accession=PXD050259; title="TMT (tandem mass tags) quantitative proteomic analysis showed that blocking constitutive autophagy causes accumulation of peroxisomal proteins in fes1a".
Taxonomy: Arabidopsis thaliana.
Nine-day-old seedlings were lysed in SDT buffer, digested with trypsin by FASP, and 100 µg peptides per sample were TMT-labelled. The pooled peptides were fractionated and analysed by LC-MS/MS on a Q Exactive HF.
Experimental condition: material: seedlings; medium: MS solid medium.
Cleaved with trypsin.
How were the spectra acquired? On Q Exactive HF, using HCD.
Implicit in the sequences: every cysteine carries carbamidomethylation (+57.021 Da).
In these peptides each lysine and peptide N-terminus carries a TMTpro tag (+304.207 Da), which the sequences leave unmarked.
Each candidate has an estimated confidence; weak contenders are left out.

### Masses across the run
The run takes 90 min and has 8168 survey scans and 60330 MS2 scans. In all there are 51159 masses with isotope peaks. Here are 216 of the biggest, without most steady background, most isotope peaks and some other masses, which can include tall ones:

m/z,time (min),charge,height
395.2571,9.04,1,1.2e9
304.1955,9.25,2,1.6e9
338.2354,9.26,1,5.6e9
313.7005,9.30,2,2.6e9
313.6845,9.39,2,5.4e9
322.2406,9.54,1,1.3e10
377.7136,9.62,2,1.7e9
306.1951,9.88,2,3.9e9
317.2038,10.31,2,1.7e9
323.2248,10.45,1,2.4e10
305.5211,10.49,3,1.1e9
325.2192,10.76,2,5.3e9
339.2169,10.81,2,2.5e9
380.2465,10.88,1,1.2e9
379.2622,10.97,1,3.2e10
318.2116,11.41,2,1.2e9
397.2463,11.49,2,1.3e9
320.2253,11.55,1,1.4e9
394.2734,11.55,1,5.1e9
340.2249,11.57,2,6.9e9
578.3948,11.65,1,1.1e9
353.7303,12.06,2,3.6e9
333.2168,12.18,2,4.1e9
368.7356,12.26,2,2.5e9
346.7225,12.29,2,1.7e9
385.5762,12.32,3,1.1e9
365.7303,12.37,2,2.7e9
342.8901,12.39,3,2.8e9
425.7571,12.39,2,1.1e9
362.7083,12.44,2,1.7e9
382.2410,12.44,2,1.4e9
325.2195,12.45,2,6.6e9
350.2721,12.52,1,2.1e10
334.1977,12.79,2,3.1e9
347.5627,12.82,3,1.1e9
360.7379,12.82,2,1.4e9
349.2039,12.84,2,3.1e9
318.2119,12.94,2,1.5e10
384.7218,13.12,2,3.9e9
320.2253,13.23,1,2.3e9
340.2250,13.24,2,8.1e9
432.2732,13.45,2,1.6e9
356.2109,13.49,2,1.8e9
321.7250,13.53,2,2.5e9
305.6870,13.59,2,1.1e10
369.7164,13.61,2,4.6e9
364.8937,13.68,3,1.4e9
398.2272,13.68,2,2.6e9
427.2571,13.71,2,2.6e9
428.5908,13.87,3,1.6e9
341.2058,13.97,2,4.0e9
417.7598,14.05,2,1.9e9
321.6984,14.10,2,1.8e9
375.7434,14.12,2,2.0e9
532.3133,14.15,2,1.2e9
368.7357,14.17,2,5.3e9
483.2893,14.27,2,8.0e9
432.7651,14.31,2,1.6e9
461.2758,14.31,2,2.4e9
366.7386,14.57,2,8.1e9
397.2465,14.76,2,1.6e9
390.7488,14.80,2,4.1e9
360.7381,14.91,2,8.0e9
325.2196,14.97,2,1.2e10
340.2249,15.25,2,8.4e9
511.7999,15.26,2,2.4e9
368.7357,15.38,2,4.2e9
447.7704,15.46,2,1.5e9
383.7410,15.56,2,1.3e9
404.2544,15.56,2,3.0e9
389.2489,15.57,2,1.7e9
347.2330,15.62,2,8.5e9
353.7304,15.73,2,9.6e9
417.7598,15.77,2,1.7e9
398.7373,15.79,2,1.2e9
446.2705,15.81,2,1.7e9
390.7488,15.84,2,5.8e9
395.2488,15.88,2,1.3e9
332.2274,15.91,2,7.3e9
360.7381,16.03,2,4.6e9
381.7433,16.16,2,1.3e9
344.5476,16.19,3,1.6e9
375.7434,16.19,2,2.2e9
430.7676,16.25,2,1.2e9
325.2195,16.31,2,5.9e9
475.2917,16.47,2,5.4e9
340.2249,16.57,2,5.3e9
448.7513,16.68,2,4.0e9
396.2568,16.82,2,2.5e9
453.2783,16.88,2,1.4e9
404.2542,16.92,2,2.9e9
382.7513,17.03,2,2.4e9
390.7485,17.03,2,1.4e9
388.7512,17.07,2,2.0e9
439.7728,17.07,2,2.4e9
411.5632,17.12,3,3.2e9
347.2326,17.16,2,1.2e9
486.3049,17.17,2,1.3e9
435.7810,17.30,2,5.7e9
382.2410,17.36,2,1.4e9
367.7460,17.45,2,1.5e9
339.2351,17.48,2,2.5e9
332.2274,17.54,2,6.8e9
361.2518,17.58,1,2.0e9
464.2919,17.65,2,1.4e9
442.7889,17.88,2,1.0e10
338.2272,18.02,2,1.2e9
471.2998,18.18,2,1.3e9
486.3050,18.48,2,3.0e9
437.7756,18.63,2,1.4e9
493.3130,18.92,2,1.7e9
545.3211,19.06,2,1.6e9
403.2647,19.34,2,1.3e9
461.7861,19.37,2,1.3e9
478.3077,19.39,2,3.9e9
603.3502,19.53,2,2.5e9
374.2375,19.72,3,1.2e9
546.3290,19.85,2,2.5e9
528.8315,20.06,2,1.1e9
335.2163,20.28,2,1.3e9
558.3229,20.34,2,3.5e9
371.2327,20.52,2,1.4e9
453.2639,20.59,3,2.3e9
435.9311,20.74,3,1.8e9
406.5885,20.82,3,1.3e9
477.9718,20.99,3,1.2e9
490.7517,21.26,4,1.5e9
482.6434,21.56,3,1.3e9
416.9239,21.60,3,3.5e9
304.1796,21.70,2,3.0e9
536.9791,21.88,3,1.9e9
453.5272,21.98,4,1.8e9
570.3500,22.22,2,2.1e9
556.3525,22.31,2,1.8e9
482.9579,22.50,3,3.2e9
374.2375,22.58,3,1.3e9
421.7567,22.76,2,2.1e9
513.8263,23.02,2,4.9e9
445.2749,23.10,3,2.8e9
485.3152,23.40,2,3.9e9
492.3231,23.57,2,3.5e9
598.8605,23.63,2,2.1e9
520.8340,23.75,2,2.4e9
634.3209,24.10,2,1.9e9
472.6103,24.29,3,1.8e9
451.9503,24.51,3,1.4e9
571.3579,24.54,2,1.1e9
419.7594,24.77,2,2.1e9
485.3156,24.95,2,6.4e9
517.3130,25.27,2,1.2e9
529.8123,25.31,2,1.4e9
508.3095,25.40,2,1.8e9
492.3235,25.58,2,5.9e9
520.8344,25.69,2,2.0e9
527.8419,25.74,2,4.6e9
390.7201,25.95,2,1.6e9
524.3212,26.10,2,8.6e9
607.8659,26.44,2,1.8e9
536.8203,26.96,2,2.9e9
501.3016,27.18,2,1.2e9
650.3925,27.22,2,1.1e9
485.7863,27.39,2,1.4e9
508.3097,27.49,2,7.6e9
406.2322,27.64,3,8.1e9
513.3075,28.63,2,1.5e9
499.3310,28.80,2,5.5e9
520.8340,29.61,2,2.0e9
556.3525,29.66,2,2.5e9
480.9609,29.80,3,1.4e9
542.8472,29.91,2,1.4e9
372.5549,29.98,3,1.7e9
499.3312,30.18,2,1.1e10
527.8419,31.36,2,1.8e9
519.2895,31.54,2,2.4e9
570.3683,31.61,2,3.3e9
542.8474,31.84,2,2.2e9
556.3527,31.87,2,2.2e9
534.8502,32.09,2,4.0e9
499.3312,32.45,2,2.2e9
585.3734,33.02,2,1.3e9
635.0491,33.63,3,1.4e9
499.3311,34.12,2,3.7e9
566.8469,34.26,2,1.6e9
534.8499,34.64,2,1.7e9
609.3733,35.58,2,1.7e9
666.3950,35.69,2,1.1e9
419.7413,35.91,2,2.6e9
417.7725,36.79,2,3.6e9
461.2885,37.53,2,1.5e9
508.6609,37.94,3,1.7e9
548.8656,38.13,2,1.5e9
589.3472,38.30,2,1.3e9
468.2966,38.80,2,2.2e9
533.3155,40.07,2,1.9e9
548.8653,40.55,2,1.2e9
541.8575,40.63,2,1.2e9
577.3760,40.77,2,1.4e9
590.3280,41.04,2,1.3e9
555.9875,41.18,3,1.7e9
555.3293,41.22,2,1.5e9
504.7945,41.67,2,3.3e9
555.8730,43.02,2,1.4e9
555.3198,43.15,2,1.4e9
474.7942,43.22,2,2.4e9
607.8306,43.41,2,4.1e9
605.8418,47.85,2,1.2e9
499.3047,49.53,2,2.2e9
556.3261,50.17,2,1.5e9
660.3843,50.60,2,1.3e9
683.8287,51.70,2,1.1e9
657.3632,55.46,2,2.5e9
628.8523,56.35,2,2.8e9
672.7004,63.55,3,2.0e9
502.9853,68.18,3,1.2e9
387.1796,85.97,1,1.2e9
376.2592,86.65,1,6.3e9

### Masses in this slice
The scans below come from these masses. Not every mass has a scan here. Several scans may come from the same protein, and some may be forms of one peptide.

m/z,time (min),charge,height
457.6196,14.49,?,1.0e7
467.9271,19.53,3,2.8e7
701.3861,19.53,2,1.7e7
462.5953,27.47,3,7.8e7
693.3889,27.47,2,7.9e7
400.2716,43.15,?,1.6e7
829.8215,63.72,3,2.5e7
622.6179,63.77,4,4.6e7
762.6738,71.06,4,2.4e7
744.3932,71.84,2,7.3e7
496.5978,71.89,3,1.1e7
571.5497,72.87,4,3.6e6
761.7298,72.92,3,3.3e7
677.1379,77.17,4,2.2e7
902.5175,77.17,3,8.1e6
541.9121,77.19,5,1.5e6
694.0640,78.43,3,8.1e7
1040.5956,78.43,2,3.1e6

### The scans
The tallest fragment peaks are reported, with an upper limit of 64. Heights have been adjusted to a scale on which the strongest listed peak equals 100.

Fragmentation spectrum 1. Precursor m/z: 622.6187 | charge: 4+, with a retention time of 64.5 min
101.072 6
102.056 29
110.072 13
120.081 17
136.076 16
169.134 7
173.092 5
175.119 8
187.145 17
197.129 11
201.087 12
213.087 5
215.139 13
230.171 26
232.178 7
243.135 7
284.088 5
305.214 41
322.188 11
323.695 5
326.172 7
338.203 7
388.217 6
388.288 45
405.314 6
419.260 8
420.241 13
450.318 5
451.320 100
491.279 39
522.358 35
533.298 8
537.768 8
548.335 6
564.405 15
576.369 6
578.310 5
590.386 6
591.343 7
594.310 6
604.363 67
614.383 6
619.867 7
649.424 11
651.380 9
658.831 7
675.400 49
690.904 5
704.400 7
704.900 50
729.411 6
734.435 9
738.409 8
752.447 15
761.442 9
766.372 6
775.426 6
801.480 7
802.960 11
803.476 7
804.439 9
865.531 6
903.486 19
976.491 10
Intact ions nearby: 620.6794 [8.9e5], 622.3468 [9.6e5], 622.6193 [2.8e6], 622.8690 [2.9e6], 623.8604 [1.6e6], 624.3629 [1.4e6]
Peptide call: DALAEGDKITLETAK
Confidence in the match: almost certain, 99%
From: V-type proton ATPase catalytic subunit A (VHA-A, O23654)
Labelled peaks: 451.320 = y1 | 604.363 = b3 | 704.900 = b8²⁺ | 675.400 = b4 | 305.214 = intact tag | 491.279 = b2 | 522.358 = y2 | 102.056 = imm(E) | 187.145 = internal-IT-CO | 752.447 = y4 | 215.139 = internal-IT | 420.241 = b1 | 201.087 = internal-AE | 802.960 = b10-H2O²⁺ | 197.129 = internal-IT-H2O | 976.491 = b7 | 804.439 = b5 | 761.442 = b9²⁺ | 734.435 = y4-H2O | 243.135 = internal-LE | 576.369 = a3 | 548.335 = internal-DK | 865.531 = y5 | 173.092 = internal-TA

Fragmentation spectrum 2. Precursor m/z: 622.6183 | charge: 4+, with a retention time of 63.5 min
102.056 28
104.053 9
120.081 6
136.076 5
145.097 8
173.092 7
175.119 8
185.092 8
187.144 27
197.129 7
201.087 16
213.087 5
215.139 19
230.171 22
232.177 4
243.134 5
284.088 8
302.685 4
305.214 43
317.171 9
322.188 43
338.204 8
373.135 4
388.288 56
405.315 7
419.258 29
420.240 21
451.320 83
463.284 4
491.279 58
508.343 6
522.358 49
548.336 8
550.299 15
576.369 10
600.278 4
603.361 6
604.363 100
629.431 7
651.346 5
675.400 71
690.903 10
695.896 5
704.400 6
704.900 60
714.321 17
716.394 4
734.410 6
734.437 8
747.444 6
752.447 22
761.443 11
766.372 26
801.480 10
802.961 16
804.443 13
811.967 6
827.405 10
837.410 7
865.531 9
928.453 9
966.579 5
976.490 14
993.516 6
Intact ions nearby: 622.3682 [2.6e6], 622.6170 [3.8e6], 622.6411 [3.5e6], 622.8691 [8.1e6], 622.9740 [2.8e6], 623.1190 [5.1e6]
Same precursor as scan 1. The peaks in common include that scan's b5, b7, b8²⁺, b9²⁺, y1, y2, y4 and y5.
Peptide call: DALAEGDKITLETAK
Confidence in the match: almost certain, 99%
From: V-type proton ATPase catalytic subunit A (VHA-A, O23654)
Labelled peaks: 604.363 = b3 | 451.320 = y1 | 675.400 = b4 | 704.900 = b8²⁺ | 491.279 = b2 | 522.358 = y2 | 305.214 = intact tag | 102.056 = imm(E) | 187.144 = internal-IT-CO | 752.447 = y4 | 420.240 = b1 | 215.139 = internal-IT | 201.087 = internal-AE | 802.961 = b10-H2O²⁺ | 976.490 = b7 | 804.443 = b5 | 761.443 = b9²⁺ | 576.369 = a3 | 865.531 = y5 | 548.336 = internal-DK | 734.437 = y4-H2O | 145.097 = internal-TA-CO | 173.092 = internal-TA | 197.129 = internal-IT-H2O | 811.967 = b10²⁺ | 695.896 = b8-H2O²⁺ | 966.579 = y6 | 243.134 = internal-LE | 463.284 = a2 | 373.135 = internal-AEGD
Likely co-fragmented peptide: NMTDATTLNYDFR, 3+, precursor 622.64. Ions: 175.119 = y1 | 322.188 = y2 | 550.299 = b2 | 600.278 = y4 | 651.346 = b3 | 714.321 = y5 | 766.372 = b4 | 827.405 = y6 | 837.410 = b5 | 928.453 = y7

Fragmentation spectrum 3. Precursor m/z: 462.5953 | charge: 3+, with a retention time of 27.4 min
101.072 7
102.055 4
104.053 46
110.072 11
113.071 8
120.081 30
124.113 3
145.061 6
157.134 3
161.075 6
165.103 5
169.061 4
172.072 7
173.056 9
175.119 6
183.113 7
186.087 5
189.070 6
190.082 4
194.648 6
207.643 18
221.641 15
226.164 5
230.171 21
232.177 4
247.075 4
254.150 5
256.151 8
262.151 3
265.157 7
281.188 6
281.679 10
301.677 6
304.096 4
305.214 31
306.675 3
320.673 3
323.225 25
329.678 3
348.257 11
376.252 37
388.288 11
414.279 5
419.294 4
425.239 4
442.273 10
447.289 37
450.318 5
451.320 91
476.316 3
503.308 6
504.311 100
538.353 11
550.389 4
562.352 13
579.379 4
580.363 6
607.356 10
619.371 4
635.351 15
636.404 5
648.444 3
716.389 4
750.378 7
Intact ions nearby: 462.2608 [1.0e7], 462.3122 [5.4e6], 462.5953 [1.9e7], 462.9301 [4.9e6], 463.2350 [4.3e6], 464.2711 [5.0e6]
Peptide call: AAGMDGQK
Confidence in the match: almost certain, 99%
From: V-type proton ATPase catalytic subunit A (VHA-A, O23654)
Labelled peaks: 504.311 = b3 | 451.320 = y1 | 104.053 = imm(M) | 447.289 = b2 | 376.252 = b1 | 305.214 = intact tag | 635.351 = b4 | 562.352 = y2-NH3 | 348.257 = a1 | 607.356 = a4 | 281.679 = y2-NH3²⁺ | 173.056 = internal-DG | 101.072 = imm(Q) | 750.378 = b5 | 145.061 = internal-DG-CO | 161.075 = internal-GM-CO | 189.070 = internal-GM | 636.404 = y3 | 186.087 = internal-GQ | 226.164 = y1²⁺ | 619.371 = y3-NH3 | 419.294 = a2 | 247.075 = internal-MD | 579.379 = y2 | 304.096 = internal-GMD | 476.316 = a3

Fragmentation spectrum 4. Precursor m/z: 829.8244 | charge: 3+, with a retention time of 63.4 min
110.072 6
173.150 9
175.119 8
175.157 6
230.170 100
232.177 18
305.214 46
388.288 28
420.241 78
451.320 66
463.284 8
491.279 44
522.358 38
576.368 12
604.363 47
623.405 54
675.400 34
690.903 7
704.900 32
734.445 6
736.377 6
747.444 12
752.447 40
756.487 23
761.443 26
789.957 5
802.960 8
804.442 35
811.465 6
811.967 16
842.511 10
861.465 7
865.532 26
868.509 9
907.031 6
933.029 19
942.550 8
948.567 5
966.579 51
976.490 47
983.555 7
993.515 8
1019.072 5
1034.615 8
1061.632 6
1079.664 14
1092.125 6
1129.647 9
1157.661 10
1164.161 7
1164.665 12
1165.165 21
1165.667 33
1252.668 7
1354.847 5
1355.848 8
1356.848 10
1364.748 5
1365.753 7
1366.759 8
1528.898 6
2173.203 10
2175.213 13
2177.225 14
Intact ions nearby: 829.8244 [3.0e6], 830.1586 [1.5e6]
Same neutral mass as scan 1, at another charge. Recurring here: that scan's b5, b7, b8²⁺, b9²⁺, y1, y2, y4 and y5.
Peptide call: DALAEGDKITLETAK
Confidence in the match: almost certain, 99%
From: V-type proton ATPase catalytic subunit A (VHA-A, O23654)
Labelled peaks: 420.241 = b1 | 451.320 = y1 | 623.405 = y3 | 966.579 = y6 | 976.490 = b7 | 604.363 = b3 | 305.214 = intact tag | 491.279 = b2 | 752.447 = y4 | 522.358 = y2 | 804.442 = b5 | 675.400 = b4 | 704.900 = b8²⁺ | 865.532 = y5 | 761.443 = b9²⁺ | 756.487 = y8²⁺ | 933.029 = b12²⁺ | 811.967 = b10²⁺ | 1079.664 = y7 | 576.368 = a3 | 842.511 = y10²⁺ | 868.509 = b11²⁺ | 802.960 = b10-H2O²⁺ | 1034.615 = y14²⁺ | 942.550 = y12²⁺ | 463.284 = a2 | 983.555 = b13²⁺ | 861.465 = b6 | 907.031 = y11²⁺ | 1019.072 = b14²⁺ | 948.567 = y6-H2O

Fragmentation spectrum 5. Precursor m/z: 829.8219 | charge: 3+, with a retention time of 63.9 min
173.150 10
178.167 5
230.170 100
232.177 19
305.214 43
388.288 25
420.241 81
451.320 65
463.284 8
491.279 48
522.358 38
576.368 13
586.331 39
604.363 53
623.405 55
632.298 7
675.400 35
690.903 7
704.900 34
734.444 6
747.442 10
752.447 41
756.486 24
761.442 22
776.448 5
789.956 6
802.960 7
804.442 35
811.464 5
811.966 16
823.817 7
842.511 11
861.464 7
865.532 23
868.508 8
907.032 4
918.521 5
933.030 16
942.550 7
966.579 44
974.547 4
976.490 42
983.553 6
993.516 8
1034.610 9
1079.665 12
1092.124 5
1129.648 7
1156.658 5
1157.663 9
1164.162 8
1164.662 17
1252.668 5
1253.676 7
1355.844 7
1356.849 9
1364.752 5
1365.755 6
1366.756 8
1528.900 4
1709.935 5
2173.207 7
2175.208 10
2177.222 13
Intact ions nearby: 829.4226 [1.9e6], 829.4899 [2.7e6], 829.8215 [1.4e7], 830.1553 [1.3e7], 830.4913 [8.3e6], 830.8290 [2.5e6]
Same neutral mass as scan 2, in a different charge state and at about the same time. The peaks in common include that scan's b8²⁺, b9²⁺, b10²⁺, y1, y2, y4, y5 and y6.
Peptide call: DALAEGDKITLETAK
Confidence in the match: almost certain, 99%
From: V-type proton ATPase catalytic subunit A (VHA-A, O23654)
Labelled peaks: 420.241 = b1 | 451.320 = y1 | 623.405 = y3 | 604.363 = b3 | 491.279 = b2 | 966.579 = y6 | 305.214 = intact tag | 976.490 = b7 | 752.447 = y4 | 522.358 = y2 | 675.400 = b4 | 804.442 = b5 | 704.900 = b8²⁺ | 756.486 = y8²⁺ | 865.532 = y5 | 761.442 = b9²⁺ | 811.966 = b10²⁺ | 933.030 = b12²⁺ | 576.368 = a3 | 1079.665 = y7 | 842.511 = y10²⁺ | 1034.610 = y14²⁺ | 868.508 = b11²⁺ | 463.284 = a2 | 942.550 = y12²⁺ | 802.960 = b10-H2O²⁺ | 861.464 = b6 | 823.817 = prec-H2O³⁺ | 734.444 = y4-H2O | 983.553 = b13²⁺ | 776.448 = a5 | 907.032 = y11²⁺ | 974.547 = b13-H2O²⁺

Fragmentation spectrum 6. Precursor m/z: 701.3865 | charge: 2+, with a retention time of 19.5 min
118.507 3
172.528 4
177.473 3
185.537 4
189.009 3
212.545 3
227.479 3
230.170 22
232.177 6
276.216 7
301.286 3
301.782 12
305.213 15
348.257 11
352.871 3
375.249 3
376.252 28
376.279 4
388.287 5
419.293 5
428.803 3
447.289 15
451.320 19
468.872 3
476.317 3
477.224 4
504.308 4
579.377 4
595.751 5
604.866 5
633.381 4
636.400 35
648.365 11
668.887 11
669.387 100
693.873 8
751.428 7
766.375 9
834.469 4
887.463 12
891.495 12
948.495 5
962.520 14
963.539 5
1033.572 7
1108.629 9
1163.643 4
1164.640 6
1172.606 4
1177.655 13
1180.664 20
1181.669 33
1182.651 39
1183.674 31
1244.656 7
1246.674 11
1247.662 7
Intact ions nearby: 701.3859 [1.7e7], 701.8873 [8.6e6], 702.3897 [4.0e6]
Compared with scan 3, the neutral mass is about 15.99 Da heavier. The peaks in common include scan 3's b1, b2, b3, y1, y2 and y3. Moved by the same mass: scan 3's b5 to 766.375.
Peptide call: AAGM[Oxidation]DGQK
Confidence in the match: almost certain, 99%
From: V-type proton ATPase catalytic subunit A (VHA-A, O23654)
Labelled peaks: 669.387 = prec-CH4SO²⁺ | 636.400 = y3 | 376.252 = b1 | 451.320 = y1 | 305.213 = intact tag | 447.289 = b2 | 962.520 = y7-CH4SO | 348.257 = a1 | 766.375 = b5 | 751.428 = y4 | 419.293 = a2 | 579.377 = y2 | 834.469 = y5-CH4SO | 504.308 = b3 | 476.317 = a3

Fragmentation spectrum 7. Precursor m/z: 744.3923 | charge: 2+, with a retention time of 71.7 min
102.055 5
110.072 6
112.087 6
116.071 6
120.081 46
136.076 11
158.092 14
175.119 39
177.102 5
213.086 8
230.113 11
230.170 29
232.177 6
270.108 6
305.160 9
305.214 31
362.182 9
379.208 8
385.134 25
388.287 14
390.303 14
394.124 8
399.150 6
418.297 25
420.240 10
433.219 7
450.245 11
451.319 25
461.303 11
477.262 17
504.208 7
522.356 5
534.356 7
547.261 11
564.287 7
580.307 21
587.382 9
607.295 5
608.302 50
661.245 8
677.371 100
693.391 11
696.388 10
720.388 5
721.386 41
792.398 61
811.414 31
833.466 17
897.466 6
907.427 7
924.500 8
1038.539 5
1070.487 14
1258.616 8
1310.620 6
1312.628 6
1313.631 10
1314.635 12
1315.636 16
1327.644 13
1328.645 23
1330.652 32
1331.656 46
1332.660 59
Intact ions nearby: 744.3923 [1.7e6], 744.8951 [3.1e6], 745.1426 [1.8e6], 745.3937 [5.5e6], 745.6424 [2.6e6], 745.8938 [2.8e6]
Peptide call: LYDDLNAGFR
Confidence in the match: almost certain, 99%
From: V-type proton ATPase catalytic subunit A (VHA-A, O23654)
Labelled peaks: 677.371 = y6 | 792.398 = y7 | 120.081 = imm(F) | 175.119 = y1 | 811.414 = b4 | 305.214 = intact tag | 418.297 = b1 | 158.092 = y1-NH3 | 390.303 = a1 | 1070.487 = y9 | 547.261 = y5-NH3 | 450.245 = y4 | 136.076 = imm(Y) | 696.388 = b3 | 362.182 = y3-NH3 | 305.160 = y2-NH3 | 379.208 = y3 | 924.500 = b5 | 394.124 = internal-YDD | 564.287 = y5 | 907.427 = y8 | 433.219 = y4-NH3 | 112.087 = imm(R-NH3) | 1038.539 = b6

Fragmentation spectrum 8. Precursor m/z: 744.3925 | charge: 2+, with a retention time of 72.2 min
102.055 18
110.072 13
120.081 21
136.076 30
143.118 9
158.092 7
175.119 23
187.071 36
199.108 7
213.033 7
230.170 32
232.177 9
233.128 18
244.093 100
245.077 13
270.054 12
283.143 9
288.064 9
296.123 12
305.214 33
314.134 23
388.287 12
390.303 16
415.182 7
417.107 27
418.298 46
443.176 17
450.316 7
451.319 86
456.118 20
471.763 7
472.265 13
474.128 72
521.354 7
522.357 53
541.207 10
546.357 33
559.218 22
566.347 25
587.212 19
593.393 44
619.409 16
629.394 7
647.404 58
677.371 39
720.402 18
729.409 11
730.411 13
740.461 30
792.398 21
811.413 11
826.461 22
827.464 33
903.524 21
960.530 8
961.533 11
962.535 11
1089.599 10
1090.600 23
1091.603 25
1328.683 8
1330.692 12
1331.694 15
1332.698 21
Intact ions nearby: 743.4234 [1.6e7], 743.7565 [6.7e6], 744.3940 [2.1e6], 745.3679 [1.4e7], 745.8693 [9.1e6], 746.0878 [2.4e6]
The same precursor as scan 7. The peaks in common include that scan's b1, b4, y1, y6 and y7.
Peptide call: LYDDLNAGFR
Confidence in the match: highly likely, 90%
From: V-type proton ATPase catalytic subunit A (VHA-A, O23654)
Labelled peaks: 418.298 = b1 | 677.371 = y6 | 305.214 = intact tag | 136.076 = imm(Y) | 175.119 = y1 | 120.081 = imm(F) | 792.398 = y7 | 390.303 = a1 | 811.413 = b4 | 158.092 = y1-NH3

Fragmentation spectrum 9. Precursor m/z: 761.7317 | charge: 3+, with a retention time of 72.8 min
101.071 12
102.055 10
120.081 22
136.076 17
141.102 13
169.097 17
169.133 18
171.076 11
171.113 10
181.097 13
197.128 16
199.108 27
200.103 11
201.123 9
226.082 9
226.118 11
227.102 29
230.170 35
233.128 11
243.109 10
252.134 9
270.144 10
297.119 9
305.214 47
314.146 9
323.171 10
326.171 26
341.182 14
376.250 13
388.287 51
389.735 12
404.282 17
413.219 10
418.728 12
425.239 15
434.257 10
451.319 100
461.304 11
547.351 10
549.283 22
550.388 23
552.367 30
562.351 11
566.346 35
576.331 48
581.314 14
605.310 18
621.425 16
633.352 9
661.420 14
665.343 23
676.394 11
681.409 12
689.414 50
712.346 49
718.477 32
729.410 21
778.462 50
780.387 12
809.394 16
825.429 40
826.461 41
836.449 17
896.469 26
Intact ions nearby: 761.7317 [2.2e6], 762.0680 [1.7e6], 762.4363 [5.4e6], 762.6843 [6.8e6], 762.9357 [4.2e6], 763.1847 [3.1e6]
Peptide call: EDYLAQNAFTPYDK
Confidence in the match: almost certain, 99%
From: V-type proton ATPase catalytic subunit A (VHA-A, O23654)
Labelled peaks: 451.319 = y1 | 712.346 = b3 | 305.214 = intact tag | 826.461 = y4 | 825.429 = b4 | 566.346 = y2 | 896.469 = b5 | 120.081 = imm(F) | 549.283 = b2 | 729.410 = y3 | 136.076 = imm(Y) | 101.071 = imm(Q) | 102.055 = imm(E) | 434.257 = b1 | 314.146 = internal-AQN
Likely co-fragmented peptide: VGDIM[Oxidation]TEENKLITVTPETK, 4+, precursor 762.43. Ions: 461.304 = b2 | 552.367 = y2 | 576.331 = b3 | 681.409 = y3 | 689.414 = b4 | 778.462 = y4 | 836.449 = b5

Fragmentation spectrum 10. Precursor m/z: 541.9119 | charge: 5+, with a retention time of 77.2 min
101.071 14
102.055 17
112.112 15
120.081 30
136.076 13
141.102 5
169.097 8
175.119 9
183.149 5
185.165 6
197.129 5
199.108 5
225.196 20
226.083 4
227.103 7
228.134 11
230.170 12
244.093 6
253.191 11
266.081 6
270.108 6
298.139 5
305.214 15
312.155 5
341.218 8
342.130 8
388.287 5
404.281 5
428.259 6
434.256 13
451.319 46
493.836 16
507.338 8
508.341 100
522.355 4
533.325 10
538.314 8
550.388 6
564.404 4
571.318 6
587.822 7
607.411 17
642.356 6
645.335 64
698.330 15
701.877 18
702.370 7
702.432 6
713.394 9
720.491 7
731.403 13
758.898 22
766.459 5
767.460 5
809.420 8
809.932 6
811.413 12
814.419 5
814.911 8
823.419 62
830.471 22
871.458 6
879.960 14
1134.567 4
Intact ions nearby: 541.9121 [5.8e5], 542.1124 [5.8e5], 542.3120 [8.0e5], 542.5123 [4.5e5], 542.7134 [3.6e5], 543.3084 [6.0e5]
Peptide call: EVLQREDDLNEIVQLVGK
Confidence in the match: almost certain, 99%
From: V-type proton ATPase catalytic subunit A (VHA-A, O23654)
Labelled peaks: 508.341 = y2 | 645.335 = b8²⁺ | 823.419 = b11²⁺ | 451.319 = y1 | 758.898 = b10²⁺ | 701.877 = b9²⁺ | 607.411 = y3 | 102.055 = imm(E) | 305.214 = intact tag | 101.071 = imm(Q) | 879.960 = b12²⁺ | 434.256 = b1 | 228.134 = internal-LN | 533.325 = b2 | 341.218 = internal-VLQ | 538.314 = prec-H2O⁵⁺ | 814.911 = b11-NH3²⁺ | 720.491 = y4 | 587.822 = b7²⁺ | 244.093 = internal-NE | 814.419 = b11-H2O²⁺ | 766.459 = y11²⁺ | 226.083 = internal-NE-H2O

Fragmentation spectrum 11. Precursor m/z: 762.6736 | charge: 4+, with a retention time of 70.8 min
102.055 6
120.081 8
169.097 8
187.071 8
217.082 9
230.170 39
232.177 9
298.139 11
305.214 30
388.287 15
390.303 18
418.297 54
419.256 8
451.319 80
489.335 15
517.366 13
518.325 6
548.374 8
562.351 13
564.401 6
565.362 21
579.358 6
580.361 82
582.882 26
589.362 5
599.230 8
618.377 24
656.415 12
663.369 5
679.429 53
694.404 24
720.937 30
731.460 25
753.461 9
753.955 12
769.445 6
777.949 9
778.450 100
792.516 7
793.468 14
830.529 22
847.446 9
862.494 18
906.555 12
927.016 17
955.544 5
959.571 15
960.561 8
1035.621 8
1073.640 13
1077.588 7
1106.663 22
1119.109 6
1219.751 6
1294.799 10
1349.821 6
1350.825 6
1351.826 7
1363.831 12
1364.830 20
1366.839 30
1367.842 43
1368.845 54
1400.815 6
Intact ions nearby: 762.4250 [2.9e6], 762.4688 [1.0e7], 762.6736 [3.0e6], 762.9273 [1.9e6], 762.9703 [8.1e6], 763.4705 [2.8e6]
Peptide call: LVSQKFEDPAEGEDTLVEK as its M+1 isotope
Confidence in the match: almost certain, 99%
From: V-type proton ATPase catalytic subunit A (VHA-A, O23654)
Labelled peaks: 778.450 = b8²⁺ | 580.361 = y2 | 451.319 = y1 | 418.297 = b1 | 679.429 = y3 | 305.214 = intact tag | 720.937 = b7²⁺ | 582.882 = b5²⁺ | 862.494 = b10²⁺ | 390.303 = a1 | 927.016 = b11²⁺ | 517.366 = b2 | 562.351 = y2-H2O | 656.415 = b6²⁺ | 298.139 = internal-PAE | 1294.799 = b6-NH3 | 217.082 = internal-DT | 120.081 = imm(F) | 187.071 = internal-EG | 599.230 = internal-PAEGED | 169.097 = internal-PA | 792.516 = y4 | 102.055 = imm(E) | 769.445 = b8-H2O²⁺

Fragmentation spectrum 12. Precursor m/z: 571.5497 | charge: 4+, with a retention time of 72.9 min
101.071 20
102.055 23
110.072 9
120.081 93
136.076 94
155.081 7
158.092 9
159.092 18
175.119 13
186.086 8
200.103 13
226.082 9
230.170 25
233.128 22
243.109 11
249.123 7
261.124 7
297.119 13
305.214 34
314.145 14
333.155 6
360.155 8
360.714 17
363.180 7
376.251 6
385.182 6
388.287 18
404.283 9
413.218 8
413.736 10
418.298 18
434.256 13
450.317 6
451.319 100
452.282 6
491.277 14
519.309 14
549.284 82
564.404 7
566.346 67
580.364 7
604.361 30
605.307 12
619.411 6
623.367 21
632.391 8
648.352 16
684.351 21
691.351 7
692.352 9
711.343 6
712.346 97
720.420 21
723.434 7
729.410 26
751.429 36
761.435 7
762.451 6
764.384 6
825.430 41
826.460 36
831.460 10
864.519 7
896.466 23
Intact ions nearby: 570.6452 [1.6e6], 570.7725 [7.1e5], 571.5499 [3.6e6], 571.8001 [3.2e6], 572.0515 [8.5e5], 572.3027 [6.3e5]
Same neutral mass as scan 9, in a different charge state and at about the same time. Shared peaks include that scan's b2, b3, b4, b5, y1, y2, y3 and y4.
Peptide call: EDYLAQNAFTPYDK
Confidence in the match: almost certain, 99%
From: V-type proton ATPase catalytic subunit A (VHA-A, O23654)
Labelled peaks: 451.319 = y1 | 712.346 = b3 | 136.076 = imm(Y) | 120.081 = imm(F) | 549.284 = b2 | 566.346 = y2 | 825.430 = b4 | 826.460 = y4 | 305.214 = intact tag | 729.410 = y3 | 102.055 = imm(E) | 896.466 = b5 | 233.128 = internal-PY-CO | 684.351 = a3 | 101.071 = imm(Q) | 314.145 = internal-AQN | 434.256 = b1 | 200.103 = internal-AQ | 243.109 = internal-QN | 413.736 = y4²⁺ | 158.092 = internal-NA-CO | 186.086 = internal-NA | 249.123 = internal-FT | 261.124 = internal-PY | 333.155 = internal-NAF | 385.182 = internal-AQNA
Likely co-fragmented peptide: ADLFLEPGDK, 3+, precursor 571.66. Ions: 491.277 = b2 | 604.361 = b3 | 623.367 = y3 | 720.420 = y4 | 751.429 = b4 | 864.519 = b5

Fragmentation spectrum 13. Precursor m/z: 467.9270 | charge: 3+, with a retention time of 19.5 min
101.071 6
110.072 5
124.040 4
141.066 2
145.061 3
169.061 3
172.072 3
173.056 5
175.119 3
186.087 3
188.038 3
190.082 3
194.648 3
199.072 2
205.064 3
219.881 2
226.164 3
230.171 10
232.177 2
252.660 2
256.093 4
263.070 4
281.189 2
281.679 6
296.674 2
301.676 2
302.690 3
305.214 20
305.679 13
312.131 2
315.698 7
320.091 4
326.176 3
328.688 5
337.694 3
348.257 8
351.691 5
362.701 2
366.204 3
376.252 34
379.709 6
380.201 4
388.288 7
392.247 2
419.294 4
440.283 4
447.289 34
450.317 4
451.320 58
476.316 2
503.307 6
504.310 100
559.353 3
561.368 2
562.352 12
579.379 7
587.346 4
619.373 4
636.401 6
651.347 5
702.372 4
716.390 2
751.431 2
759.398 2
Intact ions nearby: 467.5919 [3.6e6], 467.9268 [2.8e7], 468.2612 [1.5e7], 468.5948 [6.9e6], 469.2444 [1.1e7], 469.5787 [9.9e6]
The same neutral mass as scan 6, at another charge and at about the same time. The peaks in common include that scan's b1, b2, b3, y1, y2, y3 and y4.
Peptide call: AAGM[Oxidation]DGQK
Confidence in the match: almost certain, 99%
From: V-type proton ATPase catalytic subunit A (VHA-A, O23654)
Labelled peaks: 504.310 = b3 | 451.320 = y1 | 376.252 = b1 | 447.289 = b2 | 305.214 = intact tag | 562.352 = y2-NH3 | 348.257 = a1 | 579.379 = y2 | 281.679 = y2-NH3²⁺ | 101.071 = imm(Q) | 636.401 = y3 | 651.347 = b4 | 173.056 = internal-DG | 702.372 = b5-CH4SO | 619.373 = y3-NH3 | 320.091 = internal-GM[Oxidation]D | 419.294 = a2 | 263.070 = internal-M[Oxidation]D | 587.346 = b4-CH4SO | 145.061 = internal-DG-CO | 205.064 = internal-GM[Oxidation] | 186.087 = internal-GQ | 226.164 = y1²⁺ | 476.316 = a3 | 759.398 = b6-CH4SO | 751.431 = y4 | 561.368 = y2-H2O

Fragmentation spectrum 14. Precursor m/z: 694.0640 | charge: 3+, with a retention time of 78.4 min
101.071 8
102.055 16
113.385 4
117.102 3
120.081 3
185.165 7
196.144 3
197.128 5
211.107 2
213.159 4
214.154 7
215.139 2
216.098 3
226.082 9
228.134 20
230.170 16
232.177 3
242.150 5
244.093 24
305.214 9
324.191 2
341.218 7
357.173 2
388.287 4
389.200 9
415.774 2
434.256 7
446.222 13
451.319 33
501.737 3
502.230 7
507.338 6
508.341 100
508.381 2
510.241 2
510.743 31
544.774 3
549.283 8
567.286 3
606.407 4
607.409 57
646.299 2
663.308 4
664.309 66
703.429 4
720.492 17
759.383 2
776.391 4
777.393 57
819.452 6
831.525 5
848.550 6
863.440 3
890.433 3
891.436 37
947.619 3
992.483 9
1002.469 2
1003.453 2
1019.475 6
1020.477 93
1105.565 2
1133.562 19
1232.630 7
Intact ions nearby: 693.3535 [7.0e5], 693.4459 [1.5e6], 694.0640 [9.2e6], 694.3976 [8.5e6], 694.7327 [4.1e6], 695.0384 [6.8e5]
Relative to scan 10, this peptide measures about 625.35 Da lighter. Recurring here: scan 10's b1, y1, y2, y3 and y4.
Peptide call: EDDLNEIVQLVGK
Confidence in the match: almost certain, 99%
From: V-type proton ATPase catalytic subunit A (VHA-A, O23654)
Labelled peaks: 508.341 = y2 | 1020.477 = b6 | 664.309 = b3 | 777.393 = b4 | 607.409 = y3 | 891.436 = b5 | 451.319 = y1 | 244.093 = internal-NE | 228.134 = internal-LN | 1133.562 = b7 | 720.492 = y4 | 102.055 = imm(E) | 305.214 = intact tag | 226.082 = internal-NE-H2O | 992.483 = a6 | 549.283 = b2 | 101.071 = imm(Q) | 434.256 = b1 | 1232.630 = b8 | 341.218 = internal-IVQ | 214.154 = internal-QL-CO | 185.165 = internal-IV-CO | 848.550 = y5 | 831.525 = y5-NH3 | 242.150 = internal-QL | 213.159 = internal-IV | 947.619 = y6 | 216.098 = internal-NE-CO | 863.440 = a5 | 1003.453 = b6-NH3 | 646.299 = b3-H2O | 1105.565 = a7 | 1002.469 = b6-H2O | 759.383 = b4-H2O

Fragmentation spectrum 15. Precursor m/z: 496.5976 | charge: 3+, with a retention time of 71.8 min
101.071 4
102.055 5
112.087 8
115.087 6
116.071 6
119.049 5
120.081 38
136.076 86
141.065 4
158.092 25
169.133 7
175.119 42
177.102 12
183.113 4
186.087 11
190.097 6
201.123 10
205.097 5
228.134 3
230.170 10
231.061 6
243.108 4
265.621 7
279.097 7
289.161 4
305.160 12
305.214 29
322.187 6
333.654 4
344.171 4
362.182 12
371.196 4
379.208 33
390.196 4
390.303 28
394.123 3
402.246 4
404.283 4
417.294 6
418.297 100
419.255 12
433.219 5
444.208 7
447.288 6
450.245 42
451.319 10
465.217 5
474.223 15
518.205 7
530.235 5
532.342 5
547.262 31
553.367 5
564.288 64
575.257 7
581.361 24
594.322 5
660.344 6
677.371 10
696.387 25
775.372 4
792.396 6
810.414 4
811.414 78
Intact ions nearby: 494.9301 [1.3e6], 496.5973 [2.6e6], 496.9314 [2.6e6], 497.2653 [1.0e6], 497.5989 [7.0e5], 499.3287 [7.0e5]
Same neutral mass as scan 8, at another charge and at about the same time. Shared peaks include scan 8's b1, b4, y1, y6 and y7.
Peptide call: LYDDLNAGFR
Confidence in the match: almost certain, 99%
From: V-type proton ATPase catalytic subunit A (VHA-A, O23654)
Labelled peaks: 418.297 = b1 | 136.076 = imm(Y) | 811.414 = b4 | 564.288 = y5 | 450.245 = y4 | 175.119 = y1 | 120.081 = imm(F) | 379.208 = y3 | 547.262 = y5-NH3 | 305.214 = intact tag | 390.303 = a1 | 696.387 = b3 | 158.092 = y1-NH3 | 581.361 = b2 | 177.102 = internal-GF-CO | 362.182 = y3-NH3 | 305.160 = y2-NH3 | 186.087 = internal-NA | 677.371 = y6 | 112.087 = imm(R-NH3) | 279.097 = internal-YD | 322.187 = y2 | 792.396 = y7 | 231.061 = internal-DD | 660.344 = y6-NH3 | 433.219 = y4-NH3 | 553.367 = a2 | 205.097 = internal-GF | 243.108 = internal-NAG | 775.372 = y7-NH3 | 228.134 = internal-LN | 394.123 = internal-YDD

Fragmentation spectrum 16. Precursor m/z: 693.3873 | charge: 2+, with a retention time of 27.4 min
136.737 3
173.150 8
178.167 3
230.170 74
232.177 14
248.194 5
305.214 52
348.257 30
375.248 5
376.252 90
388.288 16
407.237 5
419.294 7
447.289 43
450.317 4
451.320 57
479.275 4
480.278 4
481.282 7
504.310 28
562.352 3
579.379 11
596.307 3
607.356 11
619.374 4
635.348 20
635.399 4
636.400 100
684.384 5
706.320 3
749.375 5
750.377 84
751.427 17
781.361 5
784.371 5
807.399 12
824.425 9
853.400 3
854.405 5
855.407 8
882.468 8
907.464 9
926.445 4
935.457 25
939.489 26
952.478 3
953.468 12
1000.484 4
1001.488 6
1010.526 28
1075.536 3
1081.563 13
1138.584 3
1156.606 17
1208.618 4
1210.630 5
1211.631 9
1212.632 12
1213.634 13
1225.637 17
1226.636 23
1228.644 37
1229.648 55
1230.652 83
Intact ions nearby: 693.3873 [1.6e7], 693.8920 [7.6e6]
Same neutral mass as scan 3, at another charge and at about the same time. The peaks in common include that scan's b1, b2, b3, b4, b5, y1, y2 and y3.
Peptide call: AAGMDGQK
Confidence in the match: almost certain, 99%
From: V-type proton ATPase catalytic subunit A (VHA-A, O23654)
Labelled peaks: 636.400 = y3 | 376.252 = b1 | 750.377 = b5 | 451.320 = y1 | 305.214 = intact tag | 447.289 = b2 | 348.257 = a1 | 504.310 = b3 | 1010.526 = y7 | 939.489 = y6 | 935.457 = b7 | 635.348 = b4 | 751.427 = y4 | 807.399 = b6 | 579.379 = y2 | 607.356 = a4 | 907.464 = a7 | 882.468 = y5 | 419.294 = a2 | 684.384 = prec-H2O²⁺ | 619.374 = y3-NH3 | 562.352 = y2-NH3

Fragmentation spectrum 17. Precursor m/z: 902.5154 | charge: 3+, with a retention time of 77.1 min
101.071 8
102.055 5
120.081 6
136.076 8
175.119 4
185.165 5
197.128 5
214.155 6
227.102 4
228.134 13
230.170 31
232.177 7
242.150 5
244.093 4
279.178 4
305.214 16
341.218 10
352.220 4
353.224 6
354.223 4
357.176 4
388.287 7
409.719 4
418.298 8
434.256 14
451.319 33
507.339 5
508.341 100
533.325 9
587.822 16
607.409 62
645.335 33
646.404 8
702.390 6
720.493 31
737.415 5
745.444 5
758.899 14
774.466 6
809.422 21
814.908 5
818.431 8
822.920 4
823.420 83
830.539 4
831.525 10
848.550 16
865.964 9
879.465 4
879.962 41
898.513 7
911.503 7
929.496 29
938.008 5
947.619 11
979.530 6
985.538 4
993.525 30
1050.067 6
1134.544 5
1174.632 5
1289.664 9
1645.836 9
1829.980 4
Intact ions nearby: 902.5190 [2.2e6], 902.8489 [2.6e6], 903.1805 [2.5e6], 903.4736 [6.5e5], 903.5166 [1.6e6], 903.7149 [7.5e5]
The same neutral mass as scan 10, at another charge and at about the same time. Recurring here: that scan's b8²⁺, b10²⁺, b11²⁺, b12²⁺, y1, y2, y3 and y4.
Peptide call: EVLQREDDLNEIVQLVGK
Confidence in the match: almost certain, 99%
From: V-type proton ATPase catalytic subunit A (VHA-A, O23654)
Labelled peaks: 508.341 = y2 | 823.420 = b11²⁺ | 607.409 = y3 | 879.962 = b12²⁺ | 451.319 = y1 | 645.335 = b8²⁺ | 720.493 = y4 | 993.525 = b14²⁺ | 929.496 = b13²⁺ | 848.550 = y5 | 587.822 = b7²⁺ | 305.214 = intact tag | 434.256 = b1 | 758.899 = b10²⁺ | 228.134 = internal-LN | 947.619 = y6 | 831.525 = y5-NH3 | 341.218 = internal-VLQ | 1645.836 = b11 | 1289.664 = b8 | 533.325 = b2 | 101.071 = imm(Q) | 646.404 = b3 | 1050.067 = b15²⁺ | 774.466 = b4 | 214.155 = internal-LQ-CO | 814.908 = b11-NH3²⁺ | 102.055 = imm(E) | 1174.632 = b7 | 242.150 = internal-LQ | 244.093 = internal-NE | 357.176 = internal-LNE

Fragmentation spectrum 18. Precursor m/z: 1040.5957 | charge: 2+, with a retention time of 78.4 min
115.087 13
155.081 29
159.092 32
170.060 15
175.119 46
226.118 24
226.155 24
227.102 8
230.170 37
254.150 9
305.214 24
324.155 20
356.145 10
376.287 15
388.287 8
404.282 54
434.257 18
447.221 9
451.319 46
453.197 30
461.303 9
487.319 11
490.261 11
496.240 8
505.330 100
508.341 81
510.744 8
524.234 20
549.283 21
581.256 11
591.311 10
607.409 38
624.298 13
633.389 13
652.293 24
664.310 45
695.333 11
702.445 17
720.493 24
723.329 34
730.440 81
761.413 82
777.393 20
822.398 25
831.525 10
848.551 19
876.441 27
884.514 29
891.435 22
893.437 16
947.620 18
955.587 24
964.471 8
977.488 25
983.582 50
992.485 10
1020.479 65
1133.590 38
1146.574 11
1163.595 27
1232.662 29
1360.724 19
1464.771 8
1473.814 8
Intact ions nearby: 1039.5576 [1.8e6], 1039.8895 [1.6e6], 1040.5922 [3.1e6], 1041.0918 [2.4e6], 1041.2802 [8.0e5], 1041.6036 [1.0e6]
The same neutral mass as scan 14, in a different charge state and at about the same time. The peaks in common include that scan's b5, b6, y1, y2, y3, y4, y5 and y6.
Peptide call: EDDLNEIVQLVGK
Confidence in the match: almost certain, 99%
From: V-type proton ATPase catalytic subunit A (VHA-A, O23654)
Labelled peaks: 508.341 = y2 | 1020.479 = b6 | 451.319 = y1 | 664.310 = b3 | 607.409 = y3 | 305.214 = intact tag | 720.493 = y4 | 891.435 = b5 | 549.283 = b2 | 777.393 = b4 | 848.551 = y5 | 947.620 = y6 | 434.257 = b1 | 992.485 = a6 | 831.525 = y5-NH3

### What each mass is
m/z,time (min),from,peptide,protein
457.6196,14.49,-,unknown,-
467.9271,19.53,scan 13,AAGM[Oxidation]DGQK,VHA-A
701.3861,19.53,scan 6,AAGM[Oxidation]DGQK,VHA-A
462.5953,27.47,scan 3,AAGMDGQK,VHA-A
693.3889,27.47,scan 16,AAGMDGQK,VHA-A
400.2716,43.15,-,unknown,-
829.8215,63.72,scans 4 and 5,DALAEGDKITLETAK,VHA-A
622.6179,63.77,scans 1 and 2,DALAEGDKITLETAK,VHA-A
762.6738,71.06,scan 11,LVSQKFEDPAEGEDTLVEK as its M+1 isotope,VHA-A
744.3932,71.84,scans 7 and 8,LYDDLNAGFR,VHA-A
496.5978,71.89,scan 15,LYDDLNAGFR,VHA-A
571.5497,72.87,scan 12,EDYLAQNAFTPYDK,VHA-A
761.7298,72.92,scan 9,EDYLAQNAFTPYDK,VHA-A
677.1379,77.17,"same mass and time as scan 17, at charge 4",EVLQREDDLNEIVQLVGK,VHA-A
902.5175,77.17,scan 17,EVLQREDDLNEIVQLVGK,VHA-A
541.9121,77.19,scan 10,EVLQREDDLNEIVQLVGK,VHA-A
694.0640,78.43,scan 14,EDDLNEIVQLVGK,VHA-A
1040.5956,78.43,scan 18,EDDLNEIVQLVGK,VHA-A

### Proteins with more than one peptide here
- Scans 1, 2, 3, 4, 5, 6, 7, 8, 9, 10, 11, 12, 13, 14, 15, 16, 17 and 18: 7 peptides of V-type proton ATPase catalytic subunit A (VHA-A, O23654). These scans cover residues 484-516, 520-533, 561-568, 585-603 and 607-616 of its 623 residues.